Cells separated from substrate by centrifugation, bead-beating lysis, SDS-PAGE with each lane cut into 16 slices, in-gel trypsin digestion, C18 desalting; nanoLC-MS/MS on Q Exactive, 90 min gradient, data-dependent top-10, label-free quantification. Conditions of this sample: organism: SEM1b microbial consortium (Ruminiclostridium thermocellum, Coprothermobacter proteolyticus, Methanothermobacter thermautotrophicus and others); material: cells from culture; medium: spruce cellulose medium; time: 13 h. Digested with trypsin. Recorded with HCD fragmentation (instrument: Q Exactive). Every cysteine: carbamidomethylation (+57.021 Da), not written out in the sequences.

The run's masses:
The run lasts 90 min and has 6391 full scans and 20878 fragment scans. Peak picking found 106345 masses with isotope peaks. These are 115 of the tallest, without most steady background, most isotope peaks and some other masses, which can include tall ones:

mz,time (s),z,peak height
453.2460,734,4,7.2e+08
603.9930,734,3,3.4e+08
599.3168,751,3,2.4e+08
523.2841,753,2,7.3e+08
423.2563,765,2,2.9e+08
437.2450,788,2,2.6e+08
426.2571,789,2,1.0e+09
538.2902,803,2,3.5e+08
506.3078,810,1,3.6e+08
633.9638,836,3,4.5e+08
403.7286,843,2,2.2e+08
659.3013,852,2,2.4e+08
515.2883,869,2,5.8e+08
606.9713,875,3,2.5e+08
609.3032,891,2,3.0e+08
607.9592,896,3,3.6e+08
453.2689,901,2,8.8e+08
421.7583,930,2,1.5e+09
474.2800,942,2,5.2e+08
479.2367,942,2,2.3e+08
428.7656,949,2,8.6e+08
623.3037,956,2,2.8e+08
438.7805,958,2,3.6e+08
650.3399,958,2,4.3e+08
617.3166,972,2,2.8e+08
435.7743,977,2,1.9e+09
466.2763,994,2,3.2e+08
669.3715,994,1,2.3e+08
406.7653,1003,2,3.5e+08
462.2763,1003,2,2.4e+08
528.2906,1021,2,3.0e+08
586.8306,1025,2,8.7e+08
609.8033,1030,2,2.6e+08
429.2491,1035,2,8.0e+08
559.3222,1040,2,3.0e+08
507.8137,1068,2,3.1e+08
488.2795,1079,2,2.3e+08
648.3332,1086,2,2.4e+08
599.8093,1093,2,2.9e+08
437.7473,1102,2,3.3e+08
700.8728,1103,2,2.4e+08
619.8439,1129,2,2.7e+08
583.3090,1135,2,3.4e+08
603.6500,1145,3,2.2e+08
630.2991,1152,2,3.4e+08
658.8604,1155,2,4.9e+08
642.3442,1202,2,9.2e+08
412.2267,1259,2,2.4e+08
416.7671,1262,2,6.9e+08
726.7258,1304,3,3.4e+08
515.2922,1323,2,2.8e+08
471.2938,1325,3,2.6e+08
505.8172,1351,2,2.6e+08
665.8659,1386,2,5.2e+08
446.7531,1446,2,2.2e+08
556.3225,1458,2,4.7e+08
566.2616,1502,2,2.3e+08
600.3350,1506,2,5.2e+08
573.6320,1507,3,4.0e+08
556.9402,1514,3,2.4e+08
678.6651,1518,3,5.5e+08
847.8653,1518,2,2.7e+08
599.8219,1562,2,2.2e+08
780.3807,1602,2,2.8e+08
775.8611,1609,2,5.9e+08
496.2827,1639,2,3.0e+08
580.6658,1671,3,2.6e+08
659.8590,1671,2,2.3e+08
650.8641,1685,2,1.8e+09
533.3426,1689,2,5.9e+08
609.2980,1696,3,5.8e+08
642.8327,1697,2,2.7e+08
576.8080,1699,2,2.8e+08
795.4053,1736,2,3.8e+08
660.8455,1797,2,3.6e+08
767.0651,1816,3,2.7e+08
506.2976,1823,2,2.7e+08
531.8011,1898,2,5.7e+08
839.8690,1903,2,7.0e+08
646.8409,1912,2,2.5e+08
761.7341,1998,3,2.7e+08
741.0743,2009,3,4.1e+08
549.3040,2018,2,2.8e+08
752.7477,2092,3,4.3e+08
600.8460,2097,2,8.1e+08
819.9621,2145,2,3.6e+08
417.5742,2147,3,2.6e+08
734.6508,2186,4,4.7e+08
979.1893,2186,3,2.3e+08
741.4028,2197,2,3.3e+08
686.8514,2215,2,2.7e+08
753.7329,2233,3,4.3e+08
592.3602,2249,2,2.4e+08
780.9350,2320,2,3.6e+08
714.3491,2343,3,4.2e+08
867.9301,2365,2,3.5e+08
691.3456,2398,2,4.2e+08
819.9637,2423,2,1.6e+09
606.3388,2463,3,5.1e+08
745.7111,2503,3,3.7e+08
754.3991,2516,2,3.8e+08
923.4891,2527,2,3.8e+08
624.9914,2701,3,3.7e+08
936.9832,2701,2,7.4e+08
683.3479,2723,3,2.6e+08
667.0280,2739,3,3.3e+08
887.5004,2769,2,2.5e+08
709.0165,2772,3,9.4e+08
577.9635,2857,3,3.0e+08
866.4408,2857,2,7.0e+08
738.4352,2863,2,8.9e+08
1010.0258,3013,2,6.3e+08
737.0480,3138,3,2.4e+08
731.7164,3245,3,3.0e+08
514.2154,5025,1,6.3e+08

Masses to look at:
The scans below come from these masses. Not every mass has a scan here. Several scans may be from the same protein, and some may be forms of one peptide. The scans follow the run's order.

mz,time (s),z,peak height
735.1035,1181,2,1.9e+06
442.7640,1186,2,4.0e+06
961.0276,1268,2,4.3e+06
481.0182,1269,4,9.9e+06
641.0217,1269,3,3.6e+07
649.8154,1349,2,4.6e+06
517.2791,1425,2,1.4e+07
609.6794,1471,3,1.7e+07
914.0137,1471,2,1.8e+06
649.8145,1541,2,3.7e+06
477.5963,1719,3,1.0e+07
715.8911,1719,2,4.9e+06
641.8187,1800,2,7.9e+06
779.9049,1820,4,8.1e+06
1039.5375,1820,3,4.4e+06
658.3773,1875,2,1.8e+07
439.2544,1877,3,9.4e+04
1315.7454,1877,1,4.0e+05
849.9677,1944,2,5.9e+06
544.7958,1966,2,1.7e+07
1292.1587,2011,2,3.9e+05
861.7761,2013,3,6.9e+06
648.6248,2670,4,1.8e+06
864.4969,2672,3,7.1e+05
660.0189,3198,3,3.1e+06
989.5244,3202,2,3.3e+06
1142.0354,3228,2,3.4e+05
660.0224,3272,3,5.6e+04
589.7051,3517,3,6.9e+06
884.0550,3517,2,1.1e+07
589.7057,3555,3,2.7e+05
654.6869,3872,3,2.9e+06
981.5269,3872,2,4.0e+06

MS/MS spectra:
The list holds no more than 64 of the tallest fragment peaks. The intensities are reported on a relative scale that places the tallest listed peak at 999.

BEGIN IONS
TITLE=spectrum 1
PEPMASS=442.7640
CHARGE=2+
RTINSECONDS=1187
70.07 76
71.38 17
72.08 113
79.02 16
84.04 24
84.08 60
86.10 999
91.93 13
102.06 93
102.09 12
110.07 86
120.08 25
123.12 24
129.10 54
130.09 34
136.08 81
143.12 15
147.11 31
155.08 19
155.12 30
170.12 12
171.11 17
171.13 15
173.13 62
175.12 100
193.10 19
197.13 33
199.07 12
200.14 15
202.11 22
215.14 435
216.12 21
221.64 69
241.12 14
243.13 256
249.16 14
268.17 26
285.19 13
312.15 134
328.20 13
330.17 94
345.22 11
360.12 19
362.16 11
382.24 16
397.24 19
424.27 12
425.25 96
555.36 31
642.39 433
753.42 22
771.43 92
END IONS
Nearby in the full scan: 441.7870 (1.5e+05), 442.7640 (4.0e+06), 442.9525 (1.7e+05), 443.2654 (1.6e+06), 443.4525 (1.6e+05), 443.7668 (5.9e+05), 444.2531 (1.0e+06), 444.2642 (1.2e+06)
Candidate: LESIPGLR
ID confidence: secure
Source protein: thymidine phosphorylase (pdp, B5Y8P2, Coprothermobacter proteolyticus)
Marked peaks:
175.12	y1
345.22	y3
221.64	y4^2
555.36	y5
642.39	y6
771.43	y7
243.13	b2
330.17	b3
328.20	y3-17
424.27	y4-18
425.25	y4-17
753.42	y7-18
312.15	b3-18
215.14	a2
143.12	int(GL-28)
155.08	int(PG)
171.11	int(GL)
268.17	int(IPG)
70.07	P immonium
84.04	E-18 immonium
86.10	L/I immonium
102.06	E immonium

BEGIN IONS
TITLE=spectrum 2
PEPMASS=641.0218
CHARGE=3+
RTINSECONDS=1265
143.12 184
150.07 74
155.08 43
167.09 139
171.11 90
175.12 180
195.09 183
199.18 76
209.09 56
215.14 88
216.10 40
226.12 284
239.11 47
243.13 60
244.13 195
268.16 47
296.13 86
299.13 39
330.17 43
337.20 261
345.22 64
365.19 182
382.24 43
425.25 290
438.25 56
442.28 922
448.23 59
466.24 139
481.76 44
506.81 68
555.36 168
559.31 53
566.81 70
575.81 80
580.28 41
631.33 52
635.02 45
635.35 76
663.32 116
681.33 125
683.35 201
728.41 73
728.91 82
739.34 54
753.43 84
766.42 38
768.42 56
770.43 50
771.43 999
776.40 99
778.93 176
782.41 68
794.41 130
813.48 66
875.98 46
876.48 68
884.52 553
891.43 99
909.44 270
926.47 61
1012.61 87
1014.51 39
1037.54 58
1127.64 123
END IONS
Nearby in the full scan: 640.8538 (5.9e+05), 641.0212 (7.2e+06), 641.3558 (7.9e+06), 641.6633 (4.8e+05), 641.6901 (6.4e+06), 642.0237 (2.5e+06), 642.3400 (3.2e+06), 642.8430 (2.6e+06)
Against scan 1, the neutral mass is about 1036.53 Da heavier. Shared peaks include scan 1's y1, y3, y5 and y7.
Candidate: GLGHTGGTIDKLESIPGLR
ID confidence: secure
Source protein: thymidine phosphorylase (pdp, B5Y8P2, Coprothermobacter proteolyticus)
Marked peaks:
175.12	y1
345.22	y3
442.28	y4
555.36	y5
771.43	y7
884.52	y8
1012.61	y9
506.81	y9^2
1127.64	y10
728.41	y14^2
778.93	y15^2
875.98	y17^2
171.11	b2
365.19	b4
466.24	b5
580.28	b7
681.33	b8
794.41	b9
909.44	b10
1037.54	b11
575.81	b12^2
425.25	y4-17
753.43	y7-18
770.43	y15-17^2
448.23	b5-18
663.32	b8-18
776.40	b9-18
891.43	b10-18
566.81	b12-18^2
631.33	b13-18^2
143.12	a2
337.20	a4
438.25	a5
766.42	a9
635.02	parent-18^3
155.08	int(PG)
167.09	int(GH-28)
195.09	int(GH)
215.14	int(TI)
216.10	int(TGG)
239.11	int(HT)
243.13	int(LE)
244.13	int(DK)
268.16	int(IPG)
296.13	int(GHT)
330.17	int(TID)
635.35	parent-18^3 13C
728.91	y14^2 13C
876.48	y17^2 13C

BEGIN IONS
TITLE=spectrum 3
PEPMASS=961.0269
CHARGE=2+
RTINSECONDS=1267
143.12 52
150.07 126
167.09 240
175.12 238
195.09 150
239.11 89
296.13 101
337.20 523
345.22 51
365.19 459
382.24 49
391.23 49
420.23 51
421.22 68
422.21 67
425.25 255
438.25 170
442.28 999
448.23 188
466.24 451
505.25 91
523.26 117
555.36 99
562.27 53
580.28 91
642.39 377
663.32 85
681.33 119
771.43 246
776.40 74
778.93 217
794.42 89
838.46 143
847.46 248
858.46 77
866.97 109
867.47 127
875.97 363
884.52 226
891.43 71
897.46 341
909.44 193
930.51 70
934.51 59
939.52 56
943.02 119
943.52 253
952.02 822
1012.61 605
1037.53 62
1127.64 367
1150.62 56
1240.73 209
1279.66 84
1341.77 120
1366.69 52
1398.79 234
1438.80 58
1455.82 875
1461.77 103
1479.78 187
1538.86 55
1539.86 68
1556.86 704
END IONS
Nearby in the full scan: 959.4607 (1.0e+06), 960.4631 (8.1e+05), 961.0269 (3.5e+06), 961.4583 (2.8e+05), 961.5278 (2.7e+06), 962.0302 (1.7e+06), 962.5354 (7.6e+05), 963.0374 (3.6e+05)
The same neutral mass as scan 2, in a different charge state and at about the same time. The peaks in common include that scan's y4, y5, y7, y8, y9, y10, y15^2 and y17^2.
Candidate: GLGHTGGTIDKLESIPGLR
ID confidence: secure
Source protein: thymidine phosphorylase (pdp, B5Y8P2, Coprothermobacter proteolyticus)
Marked peaks:
175.12	y1
345.22	y3
442.28	y4
555.36	y5
642.39	y6
771.43	y7
884.52	y8
1012.61	y9
1127.64	y10
1240.73	y11
1341.77	y12
1398.79	y13
1455.82	y14
1556.86	y15
778.93	y15^2
847.46	y16^2
875.97	y17^2
365.19	b4
466.24	b5
523.26	b6
580.28	b7
681.33	b8
794.42	b9
909.44	b10
1037.53	b11
1150.62	b12
1279.66	b13
1366.69	b14
1479.78	b15
425.25	y4-17
1438.80	y14-17
1538.86	y15-18
838.46	y16-18^2
866.97	y17-18^2
448.23	b5-18
505.25	b6-18
562.27	b7-18
663.32	b8-18
776.40	b9-18
891.43	b10-18
1461.77	b15-18
143.12	a2
337.20	a4
438.25	a5
952.02	parent-18^2
167.09	int(GH-28)
195.09	int(GH)
239.11	int(HT)
296.13	int(GHT)
867.47	y17-18^2 13C
1539.86	y15-18 13C

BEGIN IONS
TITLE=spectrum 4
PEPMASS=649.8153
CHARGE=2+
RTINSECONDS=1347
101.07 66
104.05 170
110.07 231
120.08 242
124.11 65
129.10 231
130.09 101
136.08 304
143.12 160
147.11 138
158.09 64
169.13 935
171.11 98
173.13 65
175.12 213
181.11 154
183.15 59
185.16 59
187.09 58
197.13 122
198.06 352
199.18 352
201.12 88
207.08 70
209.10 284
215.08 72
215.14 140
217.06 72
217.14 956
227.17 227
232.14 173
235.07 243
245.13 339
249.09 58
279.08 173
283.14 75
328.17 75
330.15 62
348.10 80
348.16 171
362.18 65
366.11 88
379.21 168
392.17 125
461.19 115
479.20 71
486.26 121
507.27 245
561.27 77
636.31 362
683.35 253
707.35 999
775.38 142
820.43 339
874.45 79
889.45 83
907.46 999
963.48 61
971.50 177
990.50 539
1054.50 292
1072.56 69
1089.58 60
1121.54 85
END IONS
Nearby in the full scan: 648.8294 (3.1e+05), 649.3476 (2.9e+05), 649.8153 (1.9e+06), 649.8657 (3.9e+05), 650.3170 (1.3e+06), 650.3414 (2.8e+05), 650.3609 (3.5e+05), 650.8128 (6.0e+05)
Candidate: IMM[+15.9949]SLAEQFGR
ID confidence: secure
Source protein: thymidine phosphorylase (pdp, B5Y8P2, Coprothermobacter proteolyticus)
Marked peaks:
175.12	y1
232.14	y2
379.21	y3
507.27	y4
636.31	y5
707.35	y6
820.43	y7
907.46	y8
1054.50	y9
245.13	b2
392.17	b3
479.20	b4
158.09	y1-17
362.18	y3-17
889.45	y8-18
990.50	y9-64
1121.54	y10-64
328.17	b3-64
461.19	b4-18
217.14	a2
173.13	int(SL-28)
201.12	int(SL)
207.08	int(M[+15.9949]S-28)
217.06	int(M[+15.9949]S-18)
235.07	int(M[+15.9949]S)
279.08	int(MM[+15.9949])
330.15	int(M[+15.9949]SL-18)
348.10	int(MM[+15.9949]S-18)
348.16	int(M[+15.9949]SL)
366.11	int(MM[+15.9949]S)
101.07	Q immonium
104.05	M immonium
120.08	F immonium

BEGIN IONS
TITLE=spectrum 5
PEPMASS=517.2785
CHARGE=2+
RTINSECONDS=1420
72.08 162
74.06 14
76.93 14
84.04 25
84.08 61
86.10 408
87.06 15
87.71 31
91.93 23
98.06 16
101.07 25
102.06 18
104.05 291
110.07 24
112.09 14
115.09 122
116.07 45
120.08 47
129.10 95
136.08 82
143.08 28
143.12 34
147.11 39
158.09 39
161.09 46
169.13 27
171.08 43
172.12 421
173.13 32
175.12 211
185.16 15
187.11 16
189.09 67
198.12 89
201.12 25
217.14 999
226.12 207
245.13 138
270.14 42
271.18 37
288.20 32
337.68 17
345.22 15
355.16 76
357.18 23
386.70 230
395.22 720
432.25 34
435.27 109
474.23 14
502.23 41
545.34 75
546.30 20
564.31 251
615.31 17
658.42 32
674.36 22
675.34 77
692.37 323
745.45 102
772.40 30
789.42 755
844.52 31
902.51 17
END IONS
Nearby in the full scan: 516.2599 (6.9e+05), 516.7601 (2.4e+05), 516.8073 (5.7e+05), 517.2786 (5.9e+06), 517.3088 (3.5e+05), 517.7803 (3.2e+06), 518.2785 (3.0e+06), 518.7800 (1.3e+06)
Candidate: MLPQEFIR
ID confidence: secure
Source protein: thymidine phosphorylase (pdp, B5Y8P2, Coprothermobacter proteolyticus)
Marked peaks:
175.12	y1
288.20	y2
435.27	y3
564.31	y4
692.37	y5
789.42	y6
395.22	y6^2
902.51	y7
245.13	b2
158.09	y1-17
271.18	y2-17
546.30	y4-18
674.36	y5-18
675.34	y5-17
337.68	y5-18^2
772.40	y6-17
386.70	y6-17^2
217.14	a2
198.12	int(PQ-28)
226.12	int(PQ)
355.16	int(PQE)
502.23	int(PQEF)
615.31	int(PQEFI)
84.04	E-18 immonium
86.10	L/I immonium
101.07	Q immonium
102.06	E immonium
104.05	M immonium
112.09	R-17 immonium
120.08	F immonium

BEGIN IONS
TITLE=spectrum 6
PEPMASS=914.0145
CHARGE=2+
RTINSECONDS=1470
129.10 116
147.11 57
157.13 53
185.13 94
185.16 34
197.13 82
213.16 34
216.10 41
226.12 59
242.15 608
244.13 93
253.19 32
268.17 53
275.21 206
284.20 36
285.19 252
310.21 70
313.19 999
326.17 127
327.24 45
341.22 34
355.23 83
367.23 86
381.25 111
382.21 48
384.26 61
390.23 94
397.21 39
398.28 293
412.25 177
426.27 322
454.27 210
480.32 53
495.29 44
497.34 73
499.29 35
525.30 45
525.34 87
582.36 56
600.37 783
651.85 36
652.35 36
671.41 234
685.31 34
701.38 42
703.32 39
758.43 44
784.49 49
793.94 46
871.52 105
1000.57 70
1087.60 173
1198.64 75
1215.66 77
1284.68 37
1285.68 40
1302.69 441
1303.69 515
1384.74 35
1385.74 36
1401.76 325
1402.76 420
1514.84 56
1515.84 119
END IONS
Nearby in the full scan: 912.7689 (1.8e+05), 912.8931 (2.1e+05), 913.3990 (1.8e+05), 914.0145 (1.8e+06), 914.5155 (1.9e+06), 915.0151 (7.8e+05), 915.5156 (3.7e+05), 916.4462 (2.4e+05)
Candidate: AGLAIVSQSESLAPLDKK
ID confidence: secure
Source protein: thymidine phosphorylase (pdp, B5Y8P2, Coprothermobacter proteolyticus)
Marked peaks:
147.11	y1
275.21	y2
390.23	y3
600.37	y5
671.41	y6
784.49	y7
871.52	y8
1000.57	y9
1087.60	y10
1215.66	y11
1302.69	y12
651.85	y12^2
1401.76	y13
701.38	y13^2
1514.84	y14
242.15	b3
313.19	b4
426.27	b5
525.34	b6
129.10	y1-18
582.36	y5-18
1198.64	y11-17
1284.68	y12-18
285.19	a4
398.28	a5
497.34	a6
157.13	int(LA-28)
185.13	int(LA)
185.16	int(IV-28)
213.16	int(IV)
216.10	int(SQ)
244.13	int(DK)
284.20	int(AIV)
326.17	int(PLD)
355.23	int(GLAI)
397.21	int(APLD)
454.27	int(PLDK)
652.35	y12^2 13C
1285.68	y12-18 13C
1303.69	y12 13C
1402.76	y13 13C

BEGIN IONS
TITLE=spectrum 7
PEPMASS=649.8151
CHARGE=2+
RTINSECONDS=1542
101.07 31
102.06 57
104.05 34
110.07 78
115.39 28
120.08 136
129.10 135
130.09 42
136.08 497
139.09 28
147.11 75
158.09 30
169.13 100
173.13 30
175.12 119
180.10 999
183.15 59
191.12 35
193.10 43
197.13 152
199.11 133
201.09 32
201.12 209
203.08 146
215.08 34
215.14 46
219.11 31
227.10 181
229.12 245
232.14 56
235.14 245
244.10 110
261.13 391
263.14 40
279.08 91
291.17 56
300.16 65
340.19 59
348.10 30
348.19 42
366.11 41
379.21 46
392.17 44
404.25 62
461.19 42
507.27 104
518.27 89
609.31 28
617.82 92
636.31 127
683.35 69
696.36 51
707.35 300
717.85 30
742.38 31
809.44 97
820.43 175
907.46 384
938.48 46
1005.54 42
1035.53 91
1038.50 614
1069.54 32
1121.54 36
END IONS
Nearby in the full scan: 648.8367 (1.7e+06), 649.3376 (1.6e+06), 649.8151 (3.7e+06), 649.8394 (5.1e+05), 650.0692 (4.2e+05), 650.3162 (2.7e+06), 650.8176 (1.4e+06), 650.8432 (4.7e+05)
The same precursor as scan 4, but 3 min later. A modification may sit on another residue here, which would move the fragments between the two sites. Shared peaks include that scan's y1, y2, y3, y4, y5, y6, y7 and y8.
Candidate: IM[+15.9949]MSLAEQFGR
ID confidence: secure
Source protein: thymidine phosphorylase (pdp, B5Y8P2, Coprothermobacter proteolyticus)
Marked peaks:
175.12	y1
232.14	y2
379.21	y3
507.27	y4
636.31	y5
707.35	y6
820.43	y7
907.46	y8
1038.50	y9
261.13	b2
392.17	b3
158.09	y1-17
1121.54	y10-64
197.13	b2-64
461.19	b4-18
617.82	parent-64^2
348.10	int(M[+15.9949]MS-18)
366.11	int(M[+15.9949]MS)
101.07	Q immonium
102.06	E immonium
104.05	M immonium
120.08	F immonium

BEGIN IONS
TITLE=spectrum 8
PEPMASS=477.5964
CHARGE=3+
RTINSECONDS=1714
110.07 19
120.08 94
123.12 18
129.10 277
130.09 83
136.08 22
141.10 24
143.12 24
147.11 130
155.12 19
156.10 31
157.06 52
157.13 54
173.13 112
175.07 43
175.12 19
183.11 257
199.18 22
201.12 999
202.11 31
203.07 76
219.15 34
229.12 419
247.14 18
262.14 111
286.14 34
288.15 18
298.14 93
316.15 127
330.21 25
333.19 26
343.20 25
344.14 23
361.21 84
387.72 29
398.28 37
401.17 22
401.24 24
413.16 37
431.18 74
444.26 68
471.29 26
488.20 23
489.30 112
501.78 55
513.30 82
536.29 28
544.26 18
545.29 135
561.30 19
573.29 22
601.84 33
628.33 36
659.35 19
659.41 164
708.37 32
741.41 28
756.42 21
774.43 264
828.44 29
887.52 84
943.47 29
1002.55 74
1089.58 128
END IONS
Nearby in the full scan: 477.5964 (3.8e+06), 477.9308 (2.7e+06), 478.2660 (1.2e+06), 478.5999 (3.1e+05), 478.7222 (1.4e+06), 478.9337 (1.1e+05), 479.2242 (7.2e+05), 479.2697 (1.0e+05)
Candidate: LDLSDIDGIKVDK
ID confidence: secure
Source protein: thymidine phosphorylase (pdp, B5Y8P2, Coprothermobacter proteolyticus)
Marked peaks:
147.11	y1
262.14	y2
361.21	y3
489.30	y4
659.41	y6
330.21	y6^2
774.43	y7
387.72	y7^2
887.52	y8
444.26	y8^2
1002.55	y9
501.78	y9^2
1089.58	y10
545.29	y10^2
601.84	y11^2
659.35	y12^2
229.12	b2
544.26	b5
129.10	y1-18
130.09	y1-17
343.20	y3-18
471.29	y4-18
756.42	y7-18
536.29	y10-18^2
201.12	a2
175.07	int(SD-28)
203.07	int(SD)
286.14	int(IDG)
298.14	int(DLS-18)
316.15	int(DLS)
344.14	int(DID)
398.28	int(GIKV)
401.17	int(DIDG)
431.18	int(DLSD)

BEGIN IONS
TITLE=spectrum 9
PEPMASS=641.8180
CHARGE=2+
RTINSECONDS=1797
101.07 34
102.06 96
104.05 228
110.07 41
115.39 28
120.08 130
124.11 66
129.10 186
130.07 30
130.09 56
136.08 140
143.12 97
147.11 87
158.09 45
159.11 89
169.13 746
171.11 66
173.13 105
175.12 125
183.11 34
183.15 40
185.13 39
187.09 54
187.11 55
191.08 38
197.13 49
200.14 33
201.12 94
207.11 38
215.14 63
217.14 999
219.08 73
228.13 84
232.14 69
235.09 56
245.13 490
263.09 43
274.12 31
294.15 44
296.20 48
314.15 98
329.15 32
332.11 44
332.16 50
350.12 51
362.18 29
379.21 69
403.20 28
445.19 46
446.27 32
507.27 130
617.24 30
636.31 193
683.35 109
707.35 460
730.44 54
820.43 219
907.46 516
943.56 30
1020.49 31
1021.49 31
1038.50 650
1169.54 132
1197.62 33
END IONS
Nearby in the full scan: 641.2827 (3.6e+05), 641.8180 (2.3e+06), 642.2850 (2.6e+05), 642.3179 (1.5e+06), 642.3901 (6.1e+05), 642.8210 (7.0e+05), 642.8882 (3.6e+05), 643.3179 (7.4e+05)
Against scan 7, this peptide measures about 15.99 Da lighter. Shared peaks include that scan's y2, y3, y4, y5, y6, y7, y8 and y9. Shifted by that mass: scan 7's b2 to 245.13.
Candidate: IMMSLAEQFGR
ID confidence: secure
Source protein: thymidine phosphorylase (pdp, B5Y8P2, Coprothermobacter proteolyticus)
Marked peaks:
175.12	y1
232.14	y2
379.21	y3
507.27	y4
636.31	y5
707.35	y6
820.43	y7
907.46	y8
1038.50	y9
1169.54	y10
245.13	b2
158.09	y1-17
362.18	y3-17
1020.49	y9-18
445.19	b4-18
217.14	a2
173.13	int(SL-28)
183.11	int(SL-18)
185.13	int(LA)
191.08	int(MS-28)
201.12	int(SL)
219.08	int(MS)
235.09	int(MM-28)
263.09	int(MM)
314.15	int(MSL-18)
329.15	int(AEQ)
332.11	int(MMS-18)
332.16	int(MSL)
350.12	int(MMS)
403.20	int(MSLA)
101.07	Q immonium
102.06	E immonium
104.05	M immonium
120.08	F immonium
1021.49	y9-18 13C

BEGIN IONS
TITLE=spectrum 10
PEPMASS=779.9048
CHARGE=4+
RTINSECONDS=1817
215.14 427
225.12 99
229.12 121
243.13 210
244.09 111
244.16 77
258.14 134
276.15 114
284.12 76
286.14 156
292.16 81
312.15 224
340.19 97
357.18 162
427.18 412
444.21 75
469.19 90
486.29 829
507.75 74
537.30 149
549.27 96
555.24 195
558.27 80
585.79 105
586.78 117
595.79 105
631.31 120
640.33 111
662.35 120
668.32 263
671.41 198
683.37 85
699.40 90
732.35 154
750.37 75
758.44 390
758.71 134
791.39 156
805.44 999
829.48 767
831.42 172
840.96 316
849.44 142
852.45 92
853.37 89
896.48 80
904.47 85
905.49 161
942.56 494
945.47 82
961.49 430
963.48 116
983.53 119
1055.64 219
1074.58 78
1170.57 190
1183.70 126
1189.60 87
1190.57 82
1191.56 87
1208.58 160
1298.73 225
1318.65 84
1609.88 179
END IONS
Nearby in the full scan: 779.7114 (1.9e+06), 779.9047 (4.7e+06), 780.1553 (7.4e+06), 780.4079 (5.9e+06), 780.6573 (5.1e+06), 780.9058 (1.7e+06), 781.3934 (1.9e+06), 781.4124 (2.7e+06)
Candidate: ELYKDTVNSTGVEAPDVDQLIASGKPLEK
ID confidence: secure
Source protein: thymidine phosphorylase (pdp, B5Y8P2, Coprothermobacter proteolyticus)
Marked peaks:
276.15	y2
486.29	y4
671.41	y6
758.44	y7
829.48	y8
942.56	y9
1055.64	y10
1183.70	y11
1298.73	y12
699.40	y13^2
1609.88	y15
805.44	y15^2
537.30	y15^3
840.96	y16^2
905.49	y17^2
983.53	y19^2
904.47	y26^3
243.13	b2
750.37	b6
849.44	b7
963.48	b8
1208.58	b11
258.14	y2-18
896.48	y17-18^2
225.12	b2-18
631.31	b5-18
732.35	b6-18
831.42	b7-18
945.47	b8-18
1190.57	b11-18
1191.56	b11-17
595.79	b11-18^2
215.14	a2
229.12	int(VE)
244.09	int(DQ)
284.12	int(APD)
286.14	int(GVE)
292.16	int(YK)
312.15	int(PDV)
340.19	int(PLE)
357.18	int(DQL)
427.18	int(PDVD)
555.24	int(PDVDQ)
668.32	int(PDVDQL)

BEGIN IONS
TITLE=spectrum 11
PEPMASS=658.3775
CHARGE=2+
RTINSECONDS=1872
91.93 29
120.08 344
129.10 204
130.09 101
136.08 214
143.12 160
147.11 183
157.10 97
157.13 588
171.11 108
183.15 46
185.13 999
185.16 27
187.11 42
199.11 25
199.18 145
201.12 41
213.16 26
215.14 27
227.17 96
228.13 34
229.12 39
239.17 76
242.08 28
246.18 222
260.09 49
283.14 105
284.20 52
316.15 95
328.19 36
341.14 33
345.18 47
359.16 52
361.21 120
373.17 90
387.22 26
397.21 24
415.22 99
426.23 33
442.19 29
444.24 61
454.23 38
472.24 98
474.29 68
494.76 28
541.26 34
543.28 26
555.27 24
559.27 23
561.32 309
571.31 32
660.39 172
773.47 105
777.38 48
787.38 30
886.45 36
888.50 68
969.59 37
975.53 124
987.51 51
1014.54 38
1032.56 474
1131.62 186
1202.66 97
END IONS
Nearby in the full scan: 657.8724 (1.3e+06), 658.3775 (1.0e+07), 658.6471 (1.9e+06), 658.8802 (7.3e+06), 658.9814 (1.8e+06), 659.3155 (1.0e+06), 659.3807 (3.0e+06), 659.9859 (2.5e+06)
Candidate: IAVGSDLVSLDVK
ID confidence: secure
Source protein: thymidine phosphorylase (pdp, B5Y8P2, Coprothermobacter proteolyticus)
Marked peaks:
147.11	y1
246.18	y2
361.21	y3
474.29	y4
561.32	y5
660.39	y6
773.47	y7
888.50	y8
975.53	y9
1032.56	y10
1131.62	y11
1202.66	y12
185.13	b2
284.20	b3
543.28	b6
129.10	y1-18
130.09	y1-17
1014.54	y10-18
157.13	a2
143.12	int(AV-28)
157.10	int(VG)
171.11	int(AV)
185.16	int(LV-28)
187.11	int(VS)
201.12	int(SL)
213.16	int(LV)
228.13	int(AVG)
229.12	int(DL)
242.08	int(GSD-18)
260.09	int(GSD)
316.15	int(SDL)
328.19	int(DLV)
359.16	int(VGSD)
373.17	int(GSDL)
415.22	int(SDLV)

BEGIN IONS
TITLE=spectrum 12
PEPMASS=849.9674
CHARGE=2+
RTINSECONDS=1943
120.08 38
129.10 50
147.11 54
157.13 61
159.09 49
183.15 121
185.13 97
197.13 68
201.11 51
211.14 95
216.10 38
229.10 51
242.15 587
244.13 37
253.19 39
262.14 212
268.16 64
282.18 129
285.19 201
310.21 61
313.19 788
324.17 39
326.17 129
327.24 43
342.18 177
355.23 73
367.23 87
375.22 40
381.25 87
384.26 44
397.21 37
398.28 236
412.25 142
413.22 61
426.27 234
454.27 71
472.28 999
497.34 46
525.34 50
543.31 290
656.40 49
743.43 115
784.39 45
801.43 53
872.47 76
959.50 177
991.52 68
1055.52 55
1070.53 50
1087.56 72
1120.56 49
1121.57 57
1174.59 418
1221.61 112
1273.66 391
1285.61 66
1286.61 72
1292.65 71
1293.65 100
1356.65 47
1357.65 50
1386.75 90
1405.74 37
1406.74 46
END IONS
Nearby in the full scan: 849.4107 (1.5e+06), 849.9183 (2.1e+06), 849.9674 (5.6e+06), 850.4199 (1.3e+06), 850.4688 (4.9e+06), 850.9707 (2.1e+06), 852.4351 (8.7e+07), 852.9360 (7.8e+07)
Relative to scan 6, this peptide measures about 128.09 Da lighter. Recurring here: that scan's b3, b4, b5, b6 and y1. Moved by the same mass: scan 6's y3 to 262.14 (y2 here), y5 to 472.28 (y4 here), y6 to 543.31 (y5 here), y7 to 656.40 (y6 here), y8 to 743.43 (y7 here).
Candidate: AGLAIVSQSESLAPLDK
ID confidence: secure
Source protein: thymidine phosphorylase (pdp, B5Y8P2, Coprothermobacter proteolyticus)
Marked peaks:
147.11	y1
262.14	y2
375.22	y3
472.28	y4
543.31	y5
656.40	y6
743.43	y7
872.47	y8
959.50	y9
1087.56	y10
1174.59	y11
1273.66	y12
1386.75	y13
242.15	b3
313.19	b4
426.27	b5
525.34	b6
129.10	y1-18
244.13	y2-18
454.27	y4-18
1070.53	y10-17
285.19	a4
398.28	a5
497.34	a6
157.13	int(LA-28)
183.15	int(PL-28)
185.13	int(LA)
211.14	int(PL)
216.10	int(SQ)
282.18	int(LAP)
326.17	int(PLD)
355.23	int(GLAI)
397.21	int(APLD)
Another precursor seems to contribute: MPLATESEM[+15.9949]VATVFR, 2+, precursor 849.42. Ions: b2 229.10, b3 342.18, b4 413.22, y9 1055.52, y11 1285.61, y12 1356.65

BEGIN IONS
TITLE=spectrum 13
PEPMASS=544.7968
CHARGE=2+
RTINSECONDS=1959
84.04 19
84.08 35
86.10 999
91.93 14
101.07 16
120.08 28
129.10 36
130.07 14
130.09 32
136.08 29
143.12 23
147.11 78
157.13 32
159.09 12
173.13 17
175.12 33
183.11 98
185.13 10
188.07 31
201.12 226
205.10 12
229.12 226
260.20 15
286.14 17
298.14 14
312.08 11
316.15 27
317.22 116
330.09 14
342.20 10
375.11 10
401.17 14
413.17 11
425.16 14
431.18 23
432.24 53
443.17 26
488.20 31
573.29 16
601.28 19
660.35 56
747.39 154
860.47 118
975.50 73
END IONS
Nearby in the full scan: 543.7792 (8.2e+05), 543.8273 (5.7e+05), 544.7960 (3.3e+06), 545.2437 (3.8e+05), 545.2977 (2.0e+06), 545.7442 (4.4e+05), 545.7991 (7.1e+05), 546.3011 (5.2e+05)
Compared with scan 8, the neutral mass is about 342.19 Da lighter. Shared peaks include scan 8's b2 and y1. Moved by the same mass: scan 8's y6 to 317.22 (y3 here), y7 to 432.24 (y4 here), y9 to 660.35 (y6 here), y10 to 747.39 (y7 here).
Candidate: LDLSDIDGIK
ID confidence: secure
Source protein: thymidine phosphorylase (pdp, B5Y8P2, Coprothermobacter proteolyticus)
Marked peaks:
147.11	y1
260.20	y2
317.22	y3
432.24	y4
660.35	y6
747.39	y7
860.47	y8
975.50	y9
229.12	b2
342.20	b3
129.10	y1-18
130.09	y1-17
201.12	a2
286.14	int(IDG)
298.14	int(DLS-18)
316.15	int(DLS)
401.17	int(DIDG)
431.18	int(DLSD)
84.08	K-17 immonium
86.10	L/I immonium

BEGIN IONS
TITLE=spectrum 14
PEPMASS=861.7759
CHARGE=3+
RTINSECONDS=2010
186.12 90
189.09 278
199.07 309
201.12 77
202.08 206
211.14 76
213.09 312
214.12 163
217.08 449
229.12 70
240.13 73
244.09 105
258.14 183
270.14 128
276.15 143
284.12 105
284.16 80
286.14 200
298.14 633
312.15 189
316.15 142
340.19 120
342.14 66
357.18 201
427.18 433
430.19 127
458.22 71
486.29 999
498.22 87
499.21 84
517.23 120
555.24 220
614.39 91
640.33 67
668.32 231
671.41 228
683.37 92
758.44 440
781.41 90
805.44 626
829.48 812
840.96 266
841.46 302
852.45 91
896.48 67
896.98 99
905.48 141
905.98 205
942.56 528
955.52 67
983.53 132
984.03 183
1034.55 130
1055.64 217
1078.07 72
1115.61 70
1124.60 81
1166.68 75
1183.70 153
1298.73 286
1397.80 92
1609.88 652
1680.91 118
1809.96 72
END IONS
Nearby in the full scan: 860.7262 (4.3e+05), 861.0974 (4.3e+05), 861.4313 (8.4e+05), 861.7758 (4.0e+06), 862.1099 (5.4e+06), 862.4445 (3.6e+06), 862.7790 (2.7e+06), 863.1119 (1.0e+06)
Relative to scan 10, this peptide measures about 533.28 Da lighter. Recurring here: that scan's y10, y11, y12, y15, y15^2, y16^2, y17^2 and y19^2. Shifted by that mass: that scan's b6 to 217.08 (b2 here), b7 to 316.15 (b3 here), b8 to 430.19 (b4 here).
Candidate: DTVNSTGVEAPDVDQLIASGKPLEK
ID confidence: secure
Source protein: thymidine phosphorylase (pdp, B5Y8P2, Coprothermobacter proteolyticus)
Marked peaks:
276.15	y2
486.29	y4
614.39	y5
671.41	y6
758.44	y7
829.48	y8
942.56	y9
1055.64	y10
1183.70	y11
1298.73	y12
1397.80	y13
1609.88	y15
805.44	y15^2
1680.91	y16
840.96	y16^2
1809.96	y17
905.48	y17^2
983.53	y19^2
217.08	b2
316.15	b3
430.19	b4
517.23	b5
258.14	y2-18
1166.68	y11-17
896.48	y17-18^2
199.07	b2-18
298.14	b3-18
499.21	b5-18
189.09	a2
186.12	int(GK)
201.12	int(TV)
202.08	int(NS)
211.14	int(PL)
213.09	int(PD)
214.12	int(VN)
229.12	int(VE)
244.09	int(DQ)
284.12	int(APD)
286.14	int(GVE)
312.15	int(PDV)
340.19	int(PLE)
357.18	int(DQL)
427.18	int(PDVD)
555.24	int(PDVDQ)
668.32	int(PDVDQL)
841.46	y16^2 13C
896.98	y17-18^2 13C
905.98	y17^2 13C
984.03	y19^2 13C

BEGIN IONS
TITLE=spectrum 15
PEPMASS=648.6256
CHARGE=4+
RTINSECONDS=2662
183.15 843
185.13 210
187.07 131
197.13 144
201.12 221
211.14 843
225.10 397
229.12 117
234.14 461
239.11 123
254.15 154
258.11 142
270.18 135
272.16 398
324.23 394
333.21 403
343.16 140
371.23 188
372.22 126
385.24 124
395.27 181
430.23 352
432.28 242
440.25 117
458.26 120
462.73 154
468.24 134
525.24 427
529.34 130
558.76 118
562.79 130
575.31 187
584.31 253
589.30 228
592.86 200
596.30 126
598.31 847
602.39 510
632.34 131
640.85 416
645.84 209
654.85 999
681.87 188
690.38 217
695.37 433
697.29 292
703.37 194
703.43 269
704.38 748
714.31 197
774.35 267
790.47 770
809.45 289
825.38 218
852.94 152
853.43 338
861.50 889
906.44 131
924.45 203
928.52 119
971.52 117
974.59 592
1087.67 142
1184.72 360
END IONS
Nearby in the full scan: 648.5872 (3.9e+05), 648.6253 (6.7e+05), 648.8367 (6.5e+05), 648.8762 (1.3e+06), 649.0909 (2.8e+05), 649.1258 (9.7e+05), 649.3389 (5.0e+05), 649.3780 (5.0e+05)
Candidate: HSSGGVGDKVSLAIVPLLASTGLVVSK
ID confidence: secure
Source protein: thymidine phosphorylase (pdp, B5Y8P2, Coprothermobacter proteolyticus)
Marked peaks:
234.14	y2
333.21	y3
432.28	y4
602.39	y6
703.43	y7
790.47	y8
861.50	y9
974.59	y10
1087.67	y11
1184.72	y12
592.86	y12^2
225.10	b2
525.24	b6
697.29	b8
825.38	b9
924.45	b10
462.73	b10^2
562.79	b12^2
598.31	b13^2
654.85	b14^2
704.38	b15^2
809.45	b17^2
906.44	b10-18
589.30	b13-18^2
645.84	b14-18^2
695.37	b15-18^2
183.15	int(PL-28)
185.13	int(LA)
197.13	int(VP)
201.12	int(SL)
211.14	int(PL)
254.15	int(SLA-18)
270.18	int(GLV)
272.16	int(SLA)
324.23	int(PLL)
371.23	int(VSLA)
385.24	int(SLAI)
395.27	int(PLLA)
430.23	int(DKVS)

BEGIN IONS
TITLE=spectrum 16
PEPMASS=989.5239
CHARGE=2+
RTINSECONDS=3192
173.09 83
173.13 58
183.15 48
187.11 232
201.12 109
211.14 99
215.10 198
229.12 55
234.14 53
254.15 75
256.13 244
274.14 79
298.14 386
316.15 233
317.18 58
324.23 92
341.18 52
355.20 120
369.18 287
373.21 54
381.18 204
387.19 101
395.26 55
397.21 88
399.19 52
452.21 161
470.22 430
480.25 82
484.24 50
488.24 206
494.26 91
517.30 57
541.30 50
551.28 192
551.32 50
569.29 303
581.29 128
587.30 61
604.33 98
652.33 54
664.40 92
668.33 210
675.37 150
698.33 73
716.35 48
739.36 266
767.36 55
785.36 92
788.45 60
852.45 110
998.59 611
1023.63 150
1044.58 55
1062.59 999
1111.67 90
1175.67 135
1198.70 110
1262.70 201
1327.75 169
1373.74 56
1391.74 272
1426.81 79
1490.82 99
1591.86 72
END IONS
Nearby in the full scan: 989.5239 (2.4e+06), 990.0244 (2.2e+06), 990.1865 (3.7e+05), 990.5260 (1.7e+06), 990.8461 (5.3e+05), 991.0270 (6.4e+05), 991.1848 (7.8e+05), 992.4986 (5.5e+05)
Candidate: DVTATVESLPLIASSIM[+15.9949]SK
ID confidence: secure
Source protein: thymidine phosphorylase (pdp, B5Y8P2, Coprothermobacter proteolyticus)
Marked peaks:
234.14	y2
381.18	y3
494.26	y4
581.29	y5
668.33	y6
739.36	y7
852.45	y8
1062.59	y10
1175.67	y11
1262.70	y12
1391.74	y13
1490.82	y14
1591.86	y15
215.10	b2
316.15	b3
387.19	b4
488.24	b5
587.30	b6
716.35	b7
317.18	y3-64
517.30	y5-64
604.33	y6-64
675.37	y7-64
788.45	y8-64
998.59	y10-64
1044.58	y10-18
1111.67	y11-64
1198.70	y12-64
1327.75	y13-64
1373.74	y13-18
1426.81	y14-64
298.14	b3-18
369.18	b4-18
470.22	b5-18
569.29	b6-18
698.33	b7-18
785.36	b8-18
187.11	a2
173.09	int(TA)
173.13	int(VT-28)
183.15	int(LP-28)
201.12	int(VT)
211.14	int(LP)
229.12	int(VE)
256.13	int(TAT-18)
274.14	int(TAT)
324.23	int(LPL)
373.21	int(VTAT)
395.26	int(PLIA)

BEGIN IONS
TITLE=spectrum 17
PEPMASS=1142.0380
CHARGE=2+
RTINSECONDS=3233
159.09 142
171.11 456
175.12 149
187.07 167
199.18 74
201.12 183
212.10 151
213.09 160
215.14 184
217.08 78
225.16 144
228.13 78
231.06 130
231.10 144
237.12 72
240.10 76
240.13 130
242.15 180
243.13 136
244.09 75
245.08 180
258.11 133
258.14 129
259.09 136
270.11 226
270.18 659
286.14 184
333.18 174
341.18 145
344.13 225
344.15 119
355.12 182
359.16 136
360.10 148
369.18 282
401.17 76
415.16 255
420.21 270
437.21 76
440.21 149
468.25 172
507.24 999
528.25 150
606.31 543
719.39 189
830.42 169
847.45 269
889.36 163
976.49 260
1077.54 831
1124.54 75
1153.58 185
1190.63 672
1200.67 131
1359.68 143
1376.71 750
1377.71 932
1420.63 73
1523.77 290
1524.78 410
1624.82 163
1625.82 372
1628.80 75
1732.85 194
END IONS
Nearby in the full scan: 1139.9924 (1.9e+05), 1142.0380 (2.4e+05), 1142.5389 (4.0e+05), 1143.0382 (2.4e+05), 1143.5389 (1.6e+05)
Candidate: GLDDEETFWLTEQIVSSGEK
ID confidence: secure
Source protein: thymidine phosphorylase (pdp, B5Y8P2, Coprothermobacter proteolyticus)
Marked peaks:
333.18	y3
420.21	y4
507.24	y5
606.31	y6
719.39	y7
847.45	y8
976.49	y9
1077.54	y10
1190.63	y11
1376.71	y12
1523.77	y13
1624.82	y14
171.11	b2
286.14	b3
401.17	b4
830.42	y8-17
1359.68	y12-17
889.36	b8-18
258.14	a3
187.07	int(GE)
213.09	int(ET-18)
215.14	int(LT)
217.08	int(DE-28)
231.06	int(DD)
231.10	int(ET)
240.10	int(EQ-18)
242.15	int(QI)
245.08	int(DE)
258.11	int(EQ)
259.09	int(EE)
344.15	int(LDD)
359.16	int(TEQ)
360.10	int(DDE)
159.09	W immonium
1377.71	y12 13C
1524.78	y13 13C

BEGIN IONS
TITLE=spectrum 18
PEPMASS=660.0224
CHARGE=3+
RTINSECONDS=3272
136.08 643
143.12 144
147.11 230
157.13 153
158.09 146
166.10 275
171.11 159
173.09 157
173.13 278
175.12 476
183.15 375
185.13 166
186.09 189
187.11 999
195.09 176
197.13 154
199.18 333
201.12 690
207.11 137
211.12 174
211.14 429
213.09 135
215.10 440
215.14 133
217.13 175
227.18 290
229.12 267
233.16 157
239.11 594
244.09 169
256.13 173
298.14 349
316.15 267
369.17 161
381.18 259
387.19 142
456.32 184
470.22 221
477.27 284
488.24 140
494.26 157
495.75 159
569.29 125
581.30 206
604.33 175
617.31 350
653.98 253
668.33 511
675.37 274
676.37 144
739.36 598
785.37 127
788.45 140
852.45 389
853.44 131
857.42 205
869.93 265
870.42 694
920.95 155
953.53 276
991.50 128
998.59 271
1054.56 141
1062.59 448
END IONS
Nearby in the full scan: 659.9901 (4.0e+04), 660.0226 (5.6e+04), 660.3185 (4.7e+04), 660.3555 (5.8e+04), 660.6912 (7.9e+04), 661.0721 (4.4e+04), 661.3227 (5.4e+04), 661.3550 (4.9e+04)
The same neutral mass as scan 16, in a different charge state. Shared peaks include scan 16's b5, y3, y4, y5, y6, y7, y8 and y10.
Candidate: DVTATVESLPLIASSIM[+15.9949]SK
ID confidence: probable
Source protein: thymidine phosphorylase (pdp, B5Y8P2, Coprothermobacter proteolyticus)
Marked peaks:
147.11	y1
381.18	y3
494.26	y4
581.30	y5
668.33	y6
739.36	y7
852.45	y8
1062.59	y10
215.10	b2
316.15	b3
387.19	b4
488.24	b5
788.45	y8-64
998.59	y10-64
298.14	b3-18
369.17	b4-18
470.22	b5-18
569.29	b6-18
785.37	b8-18
187.11	a2

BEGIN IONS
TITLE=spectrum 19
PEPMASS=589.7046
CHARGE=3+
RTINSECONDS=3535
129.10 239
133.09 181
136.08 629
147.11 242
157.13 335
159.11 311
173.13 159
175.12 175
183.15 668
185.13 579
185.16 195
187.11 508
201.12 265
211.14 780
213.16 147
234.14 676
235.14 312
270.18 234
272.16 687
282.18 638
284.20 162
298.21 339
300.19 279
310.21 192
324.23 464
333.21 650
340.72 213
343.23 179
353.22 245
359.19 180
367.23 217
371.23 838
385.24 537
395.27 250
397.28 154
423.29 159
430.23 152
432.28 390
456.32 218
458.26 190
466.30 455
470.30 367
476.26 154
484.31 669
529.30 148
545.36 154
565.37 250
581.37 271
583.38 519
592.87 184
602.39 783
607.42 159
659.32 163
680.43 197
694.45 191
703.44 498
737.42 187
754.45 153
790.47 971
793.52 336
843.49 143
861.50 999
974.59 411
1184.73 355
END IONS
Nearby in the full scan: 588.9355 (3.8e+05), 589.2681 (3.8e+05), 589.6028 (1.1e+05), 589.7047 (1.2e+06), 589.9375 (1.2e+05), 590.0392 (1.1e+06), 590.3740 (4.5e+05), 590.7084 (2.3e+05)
Relative to scan 15, the neutral mass is about 824.38 Da lighter. The peaks in common include scan 15's y4, y6, y7, y8, y9, y10, y12 and y12^2.
Candidate: VSLAIVPLLASTGLVVSK
ID confidence: secure
Source protein: thymidine phosphorylase (pdp, B5Y8P2, Coprothermobacter proteolyticus)
Marked peaks:
147.11	y1
234.14	y2
333.21	y3
432.28	y4
545.36	y5
602.39	y6
703.44	y7
790.47	y8
861.50	y9
974.59	y10
1184.73	y12
592.87	y12^2
187.11	b2
300.19	b3
371.23	b4
484.31	b5
583.38	b6
680.43	b7
793.52	b8
129.10	y1-18
843.49	y9-18
282.18	b3-18
353.22	b4-18
466.30	b5-18
565.37	b6-18
159.11	a2
343.23	a4
456.32	a5
157.13	int(LA-28)
173.13	int(SL-28)
183.15	int(PL-28)
185.13	int(LA)
185.16	int(IV-28)
201.12	int(SL)
211.14	int(PL)
213.16	int(IV)
270.18	int(GLV)
272.16	int(SLA)
284.20	int(AIV)
298.21	int(LAI)
310.21	int(IVP)
324.23	int(PLL)
359.19	int(STGL)
385.24	int(SLAI)
395.27	int(PLLA)
397.28	int(LAIV)
423.29	int(IVPL)

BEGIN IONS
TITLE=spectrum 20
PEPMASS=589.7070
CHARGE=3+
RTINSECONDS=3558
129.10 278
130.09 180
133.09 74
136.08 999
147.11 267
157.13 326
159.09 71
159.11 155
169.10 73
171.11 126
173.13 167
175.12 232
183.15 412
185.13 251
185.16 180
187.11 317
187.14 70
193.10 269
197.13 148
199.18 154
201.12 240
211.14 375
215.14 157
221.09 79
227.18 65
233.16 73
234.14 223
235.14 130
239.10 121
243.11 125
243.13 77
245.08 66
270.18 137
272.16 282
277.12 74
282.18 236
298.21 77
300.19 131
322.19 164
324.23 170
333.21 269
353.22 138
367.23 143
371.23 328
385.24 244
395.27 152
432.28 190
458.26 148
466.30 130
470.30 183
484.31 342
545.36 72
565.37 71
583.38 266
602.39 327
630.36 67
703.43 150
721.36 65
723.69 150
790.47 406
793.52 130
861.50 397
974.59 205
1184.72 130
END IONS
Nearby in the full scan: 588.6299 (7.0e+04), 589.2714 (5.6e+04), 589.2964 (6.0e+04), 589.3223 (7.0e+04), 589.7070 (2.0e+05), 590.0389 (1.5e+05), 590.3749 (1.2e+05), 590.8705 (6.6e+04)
The same precursor as scan 19 and at about the same time. Recurring here: scan 19's y4, y5, y6, y7, y8, y9, y10 and y12.
Candidate: VSLAIVPLLASTGLVVSK
ID confidence: secure
Source protein: thymidine phosphorylase (pdp, B5Y8P2, Coprothermobacter proteolyticus)
Marked peaks:
147.11	y1
234.14	y2
333.21	y3
432.28	y4
545.36	y5
602.39	y6
703.43	y7
790.47	y8
861.50	y9
974.59	y10
1184.72	y12
187.11	b2
300.19	b3
371.23	b4
484.31	b5
583.38	b6
793.52	b8
129.10	y1-18
130.09	y1-17
169.10	b2-18
282.18	b3-18
353.22	b4-18
466.30	b5-18
565.37	b6-18
159.11	a2
157.13	int(LA-28)
171.11	int(GL)
173.13	int(SL-28)
183.15	int(PL-28)
185.13	int(LA)
197.13	int(VP)
199.18	int(LL-28)
201.12	int(SL)
211.14	int(PL)
227.18	int(LL)
270.18	int(GLV)
272.16	int(SLA)
298.21	int(LAI)
324.23	int(PLL)
385.24	int(SLAI)
395.27	int(PLLA)

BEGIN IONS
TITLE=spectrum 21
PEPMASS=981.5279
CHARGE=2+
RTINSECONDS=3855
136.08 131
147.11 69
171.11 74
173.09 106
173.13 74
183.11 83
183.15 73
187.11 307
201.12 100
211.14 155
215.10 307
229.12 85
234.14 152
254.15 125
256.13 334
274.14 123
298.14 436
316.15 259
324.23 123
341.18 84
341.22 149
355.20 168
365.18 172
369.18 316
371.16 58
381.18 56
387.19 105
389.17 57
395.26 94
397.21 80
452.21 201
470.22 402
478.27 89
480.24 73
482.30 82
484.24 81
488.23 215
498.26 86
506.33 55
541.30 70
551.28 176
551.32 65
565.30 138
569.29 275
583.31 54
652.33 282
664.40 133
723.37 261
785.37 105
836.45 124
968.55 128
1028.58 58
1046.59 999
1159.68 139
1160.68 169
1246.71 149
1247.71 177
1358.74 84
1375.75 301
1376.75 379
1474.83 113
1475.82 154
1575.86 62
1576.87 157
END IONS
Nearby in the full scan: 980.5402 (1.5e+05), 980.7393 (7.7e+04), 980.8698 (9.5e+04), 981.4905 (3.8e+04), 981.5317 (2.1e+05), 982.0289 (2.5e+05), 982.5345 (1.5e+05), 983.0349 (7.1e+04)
Relative to scan 16, the neutral mass is about 15.99 Da lighter. Recurring here: that scan's b2, b3, b4, b5 and y2. Shifted by that mass: scan 16's y3 to 365.18, y4 to 478.27, y5 to 565.30, y6 to 652.33, y7 to 723.37.
Candidate: DVTATVESLPLIASSIMSK
ID confidence: secure
Source protein: thymidine phosphorylase (pdp, B5Y8P2, Coprothermobacter proteolyticus)
Marked peaks:
147.11	y1
234.14	y2
365.18	y3
478.27	y4
565.30	y5
652.33	y6
723.37	y7
836.45	y8
1046.59	y10
1159.68	y11
1246.71	y12
1375.75	y13
1474.83	y14
1575.86	y15
215.10	b2
316.15	b3
387.19	b4
488.23	b5
1028.58	y10-18
298.14	b3-18
369.18	b4-18
470.22	b5-18
569.29	b6-18
785.37	b8-18
187.11	a2
173.09	int(TA)
173.13	int(VT-28)
183.11	int(VT-18)
183.15	int(LP-28)
201.12	int(VT)
211.14	int(LP)
229.12	int(VE)
256.13	int(TAT-18)
274.14	int(TAT)
324.23	int(LPL)
395.26	int(PLIA)
482.30	int(PLIAS)
1160.68	y11 13C
1247.71	y12 13C
1376.75	y13 13C

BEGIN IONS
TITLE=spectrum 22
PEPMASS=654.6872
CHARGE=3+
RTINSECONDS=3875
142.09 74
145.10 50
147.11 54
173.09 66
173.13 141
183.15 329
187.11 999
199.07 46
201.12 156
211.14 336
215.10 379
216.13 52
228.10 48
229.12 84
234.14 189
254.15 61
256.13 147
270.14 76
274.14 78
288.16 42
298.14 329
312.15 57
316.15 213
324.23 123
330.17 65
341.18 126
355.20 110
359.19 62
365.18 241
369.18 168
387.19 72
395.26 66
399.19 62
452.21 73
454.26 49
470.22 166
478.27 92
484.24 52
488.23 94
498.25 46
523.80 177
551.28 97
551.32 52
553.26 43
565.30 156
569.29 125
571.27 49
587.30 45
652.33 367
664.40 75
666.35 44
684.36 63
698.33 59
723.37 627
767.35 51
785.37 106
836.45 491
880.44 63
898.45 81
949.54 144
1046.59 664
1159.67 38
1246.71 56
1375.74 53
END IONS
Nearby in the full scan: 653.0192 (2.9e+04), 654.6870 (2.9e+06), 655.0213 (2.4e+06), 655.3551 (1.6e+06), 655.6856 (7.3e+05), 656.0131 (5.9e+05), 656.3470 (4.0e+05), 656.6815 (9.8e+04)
Same neutral mass as scan 21, at another charge and at about the same time. Shared peaks include that scan's y5, y6, y7, y8, y10, y11, y12 and y13.
Candidate: DVTATVESLPLIASSIMSK
ID confidence: secure
Source protein: thymidine phosphorylase (pdp, B5Y8P2, Coprothermobacter proteolyticus)
Marked peaks:
147.11	y1
234.14	y2
365.18	y3
478.27	y4
565.30	y5
652.33	y6
723.37	y7
836.45	y8
949.54	y9
1046.59	y10
523.80	y10^2
1159.67	y11
1246.71	y12
1375.74	y13
215.10	b2
316.15	b3
387.19	b4
488.23	b5
587.30	b6
216.13	y2-18
298.14	b3-18
369.18	b4-18
470.22	b5-18
569.29	b6-18
698.33	b7-18
785.37	b8-18
898.45	b9-18
187.11	a2
288.16	a3
359.19	a4
145.10	int(TA-28)
173.09	int(TA)
173.13	int(VT-28)
183.15	int(LP-28)
201.12	int(VT)
211.14	int(LP)
229.12	int(VE)
256.13	int(TAT-18)
274.14	int(TAT)
312.15	int(TVE-18)
324.23	int(LPL)
330.17	int(TVE)
395.26	int(PLIA)

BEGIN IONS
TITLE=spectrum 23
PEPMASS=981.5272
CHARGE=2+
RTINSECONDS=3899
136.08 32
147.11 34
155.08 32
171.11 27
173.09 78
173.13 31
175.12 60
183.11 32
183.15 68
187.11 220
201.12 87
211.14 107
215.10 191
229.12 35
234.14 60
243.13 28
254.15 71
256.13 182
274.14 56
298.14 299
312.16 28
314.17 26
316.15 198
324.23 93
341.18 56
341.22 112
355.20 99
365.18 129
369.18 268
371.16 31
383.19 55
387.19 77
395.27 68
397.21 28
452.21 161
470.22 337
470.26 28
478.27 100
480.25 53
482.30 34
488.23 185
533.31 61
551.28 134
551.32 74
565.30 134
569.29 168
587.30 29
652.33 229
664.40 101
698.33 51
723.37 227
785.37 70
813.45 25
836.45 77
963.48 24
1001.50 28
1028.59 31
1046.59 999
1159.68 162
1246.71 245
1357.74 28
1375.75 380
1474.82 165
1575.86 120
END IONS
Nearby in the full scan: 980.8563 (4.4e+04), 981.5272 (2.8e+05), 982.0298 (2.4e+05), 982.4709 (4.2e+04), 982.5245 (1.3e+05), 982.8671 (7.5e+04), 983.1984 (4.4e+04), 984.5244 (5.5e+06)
The same neutral mass as scan 22, in a different charge state and at about the same time. The peaks in common include that scan's y5, y6, y7, y8, y10, y11, y12 and y13.
Candidate: DVTATVESLPLIASSIMSK
ID confidence: secure
Source protein: thymidine phosphorylase (pdp, B5Y8P2, Coprothermobacter proteolyticus)
Marked peaks:
147.11	y1
234.14	y2
365.18	y3
478.27	y4
565.30	y5
652.33	y6
723.37	y7
836.45	y8
1046.59	y10
1159.68	y11
1246.71	y12
1375.75	y13
1474.82	y14
1575.86	y15
215.10	b2
316.15	b3
387.19	b4
488.23	b5
587.30	b6
1357.74	y13-18
298.14	b3-18
369.18	b4-18
470.22	b5-18
569.29	b6-18
698.33	b7-18
785.37	b8-18
187.11	a2
155.08	int(TA-18)
173.09	int(TA)
173.13	int(VT-28)
183.11	int(VT-18)
183.15	int(LP-28)
201.12	int(VT)
211.14	int(LP)
229.12	int(VE)
256.13	int(TAT-18)
274.14	int(TAT)
324.23	int(LPL)
395.27	int(PLIA)
482.30	int(PLIAS)

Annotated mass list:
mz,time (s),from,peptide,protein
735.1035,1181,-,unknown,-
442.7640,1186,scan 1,LESIPGLR,pdp
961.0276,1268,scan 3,GLGHTGGTIDKLESIPGLR,pdp
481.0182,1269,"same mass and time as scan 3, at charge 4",GLGHTGGTIDKLESIPGLR,pdp
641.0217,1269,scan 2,GLGHTGGTIDKLESIPGLR,pdp
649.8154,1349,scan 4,IMM[+15.9949]SLAEQFGR,pdp
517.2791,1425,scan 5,MLPQEFIR,pdp
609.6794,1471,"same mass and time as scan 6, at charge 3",AGLAIVSQSESLAPLDKK,pdp
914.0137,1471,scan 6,AGLAIVSQSESLAPLDKK,pdp
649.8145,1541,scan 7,IM[+15.9949]MSLAEQFGR,pdp
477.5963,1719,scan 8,LDLSDIDGIKVDK,pdp
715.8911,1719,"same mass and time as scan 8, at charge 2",LDLSDIDGIKVDK,pdp
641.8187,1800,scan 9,IMMSLAEQFGR,pdp
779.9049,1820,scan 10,ELYKDTVNSTGVEAPDVDQLIASGKPLEK,pdp
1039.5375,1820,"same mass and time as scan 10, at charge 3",ELYKDTVNSTGVEAPDVDQLIASGKPLEK,pdp
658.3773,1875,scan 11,IAVGSDLVSLDVK,pdp
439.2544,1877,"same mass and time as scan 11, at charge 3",IAVGSDLVSLDVK,pdp
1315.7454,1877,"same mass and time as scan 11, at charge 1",IAVGSDLVSLDVK,pdp
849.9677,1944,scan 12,AGLAIVSQSESLAPLDK,pdp
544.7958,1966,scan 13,LDLSDIDGIK,pdp
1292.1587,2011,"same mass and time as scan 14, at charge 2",DTVNSTGVEAPDVDQLIASGKPLEK,pdp
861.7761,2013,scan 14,DTVNSTGVEAPDVDQLIASGKPLEK,pdp
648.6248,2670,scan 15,HSSGGVGDKVSLAIVPLLASTGLVVSK,pdp
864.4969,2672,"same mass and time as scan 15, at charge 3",HSSGGVGDKVSLAIVPLLASTGLVVSK,pdp
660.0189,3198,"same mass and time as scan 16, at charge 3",DVTATVESLPLIASSIM[+15.9949]SK,pdp
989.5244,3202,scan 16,DVTATVESLPLIASSIM[+15.9949]SK,pdp
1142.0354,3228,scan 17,GLDDEETFWLTEQIVSSGEK,pdp
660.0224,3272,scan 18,DVTATVESLPLIASSIM[+15.9949]SK,pdp
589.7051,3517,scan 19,VSLAIVPLLASTGLVVSK,pdp
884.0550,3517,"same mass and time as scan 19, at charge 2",VSLAIVPLLASTGLVVSK,pdp
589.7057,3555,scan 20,VSLAIVPLLASTGLVVSK,pdp
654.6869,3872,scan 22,DVTATVESLPLIASSIMSK,pdp
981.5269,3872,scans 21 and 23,DVTATVESLPLIASSIMSK,pdp

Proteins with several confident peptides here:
- Scans 1, 2, 3, 4, 5, 6, 7, 8, 9, 10, 11, 12, 13, 14, 15, 16, 17, 18, 19, 20, 21, 22 and 23: 15 peptides of thymidine phosphorylase (pdp, B5Y8P2, Coprothermobacter proteolyticus). These scans cover residues 1-8, 49-108, 113-131, 146-163, 169-187, 189-201, 220-230 and 274-302 of its 429 residues.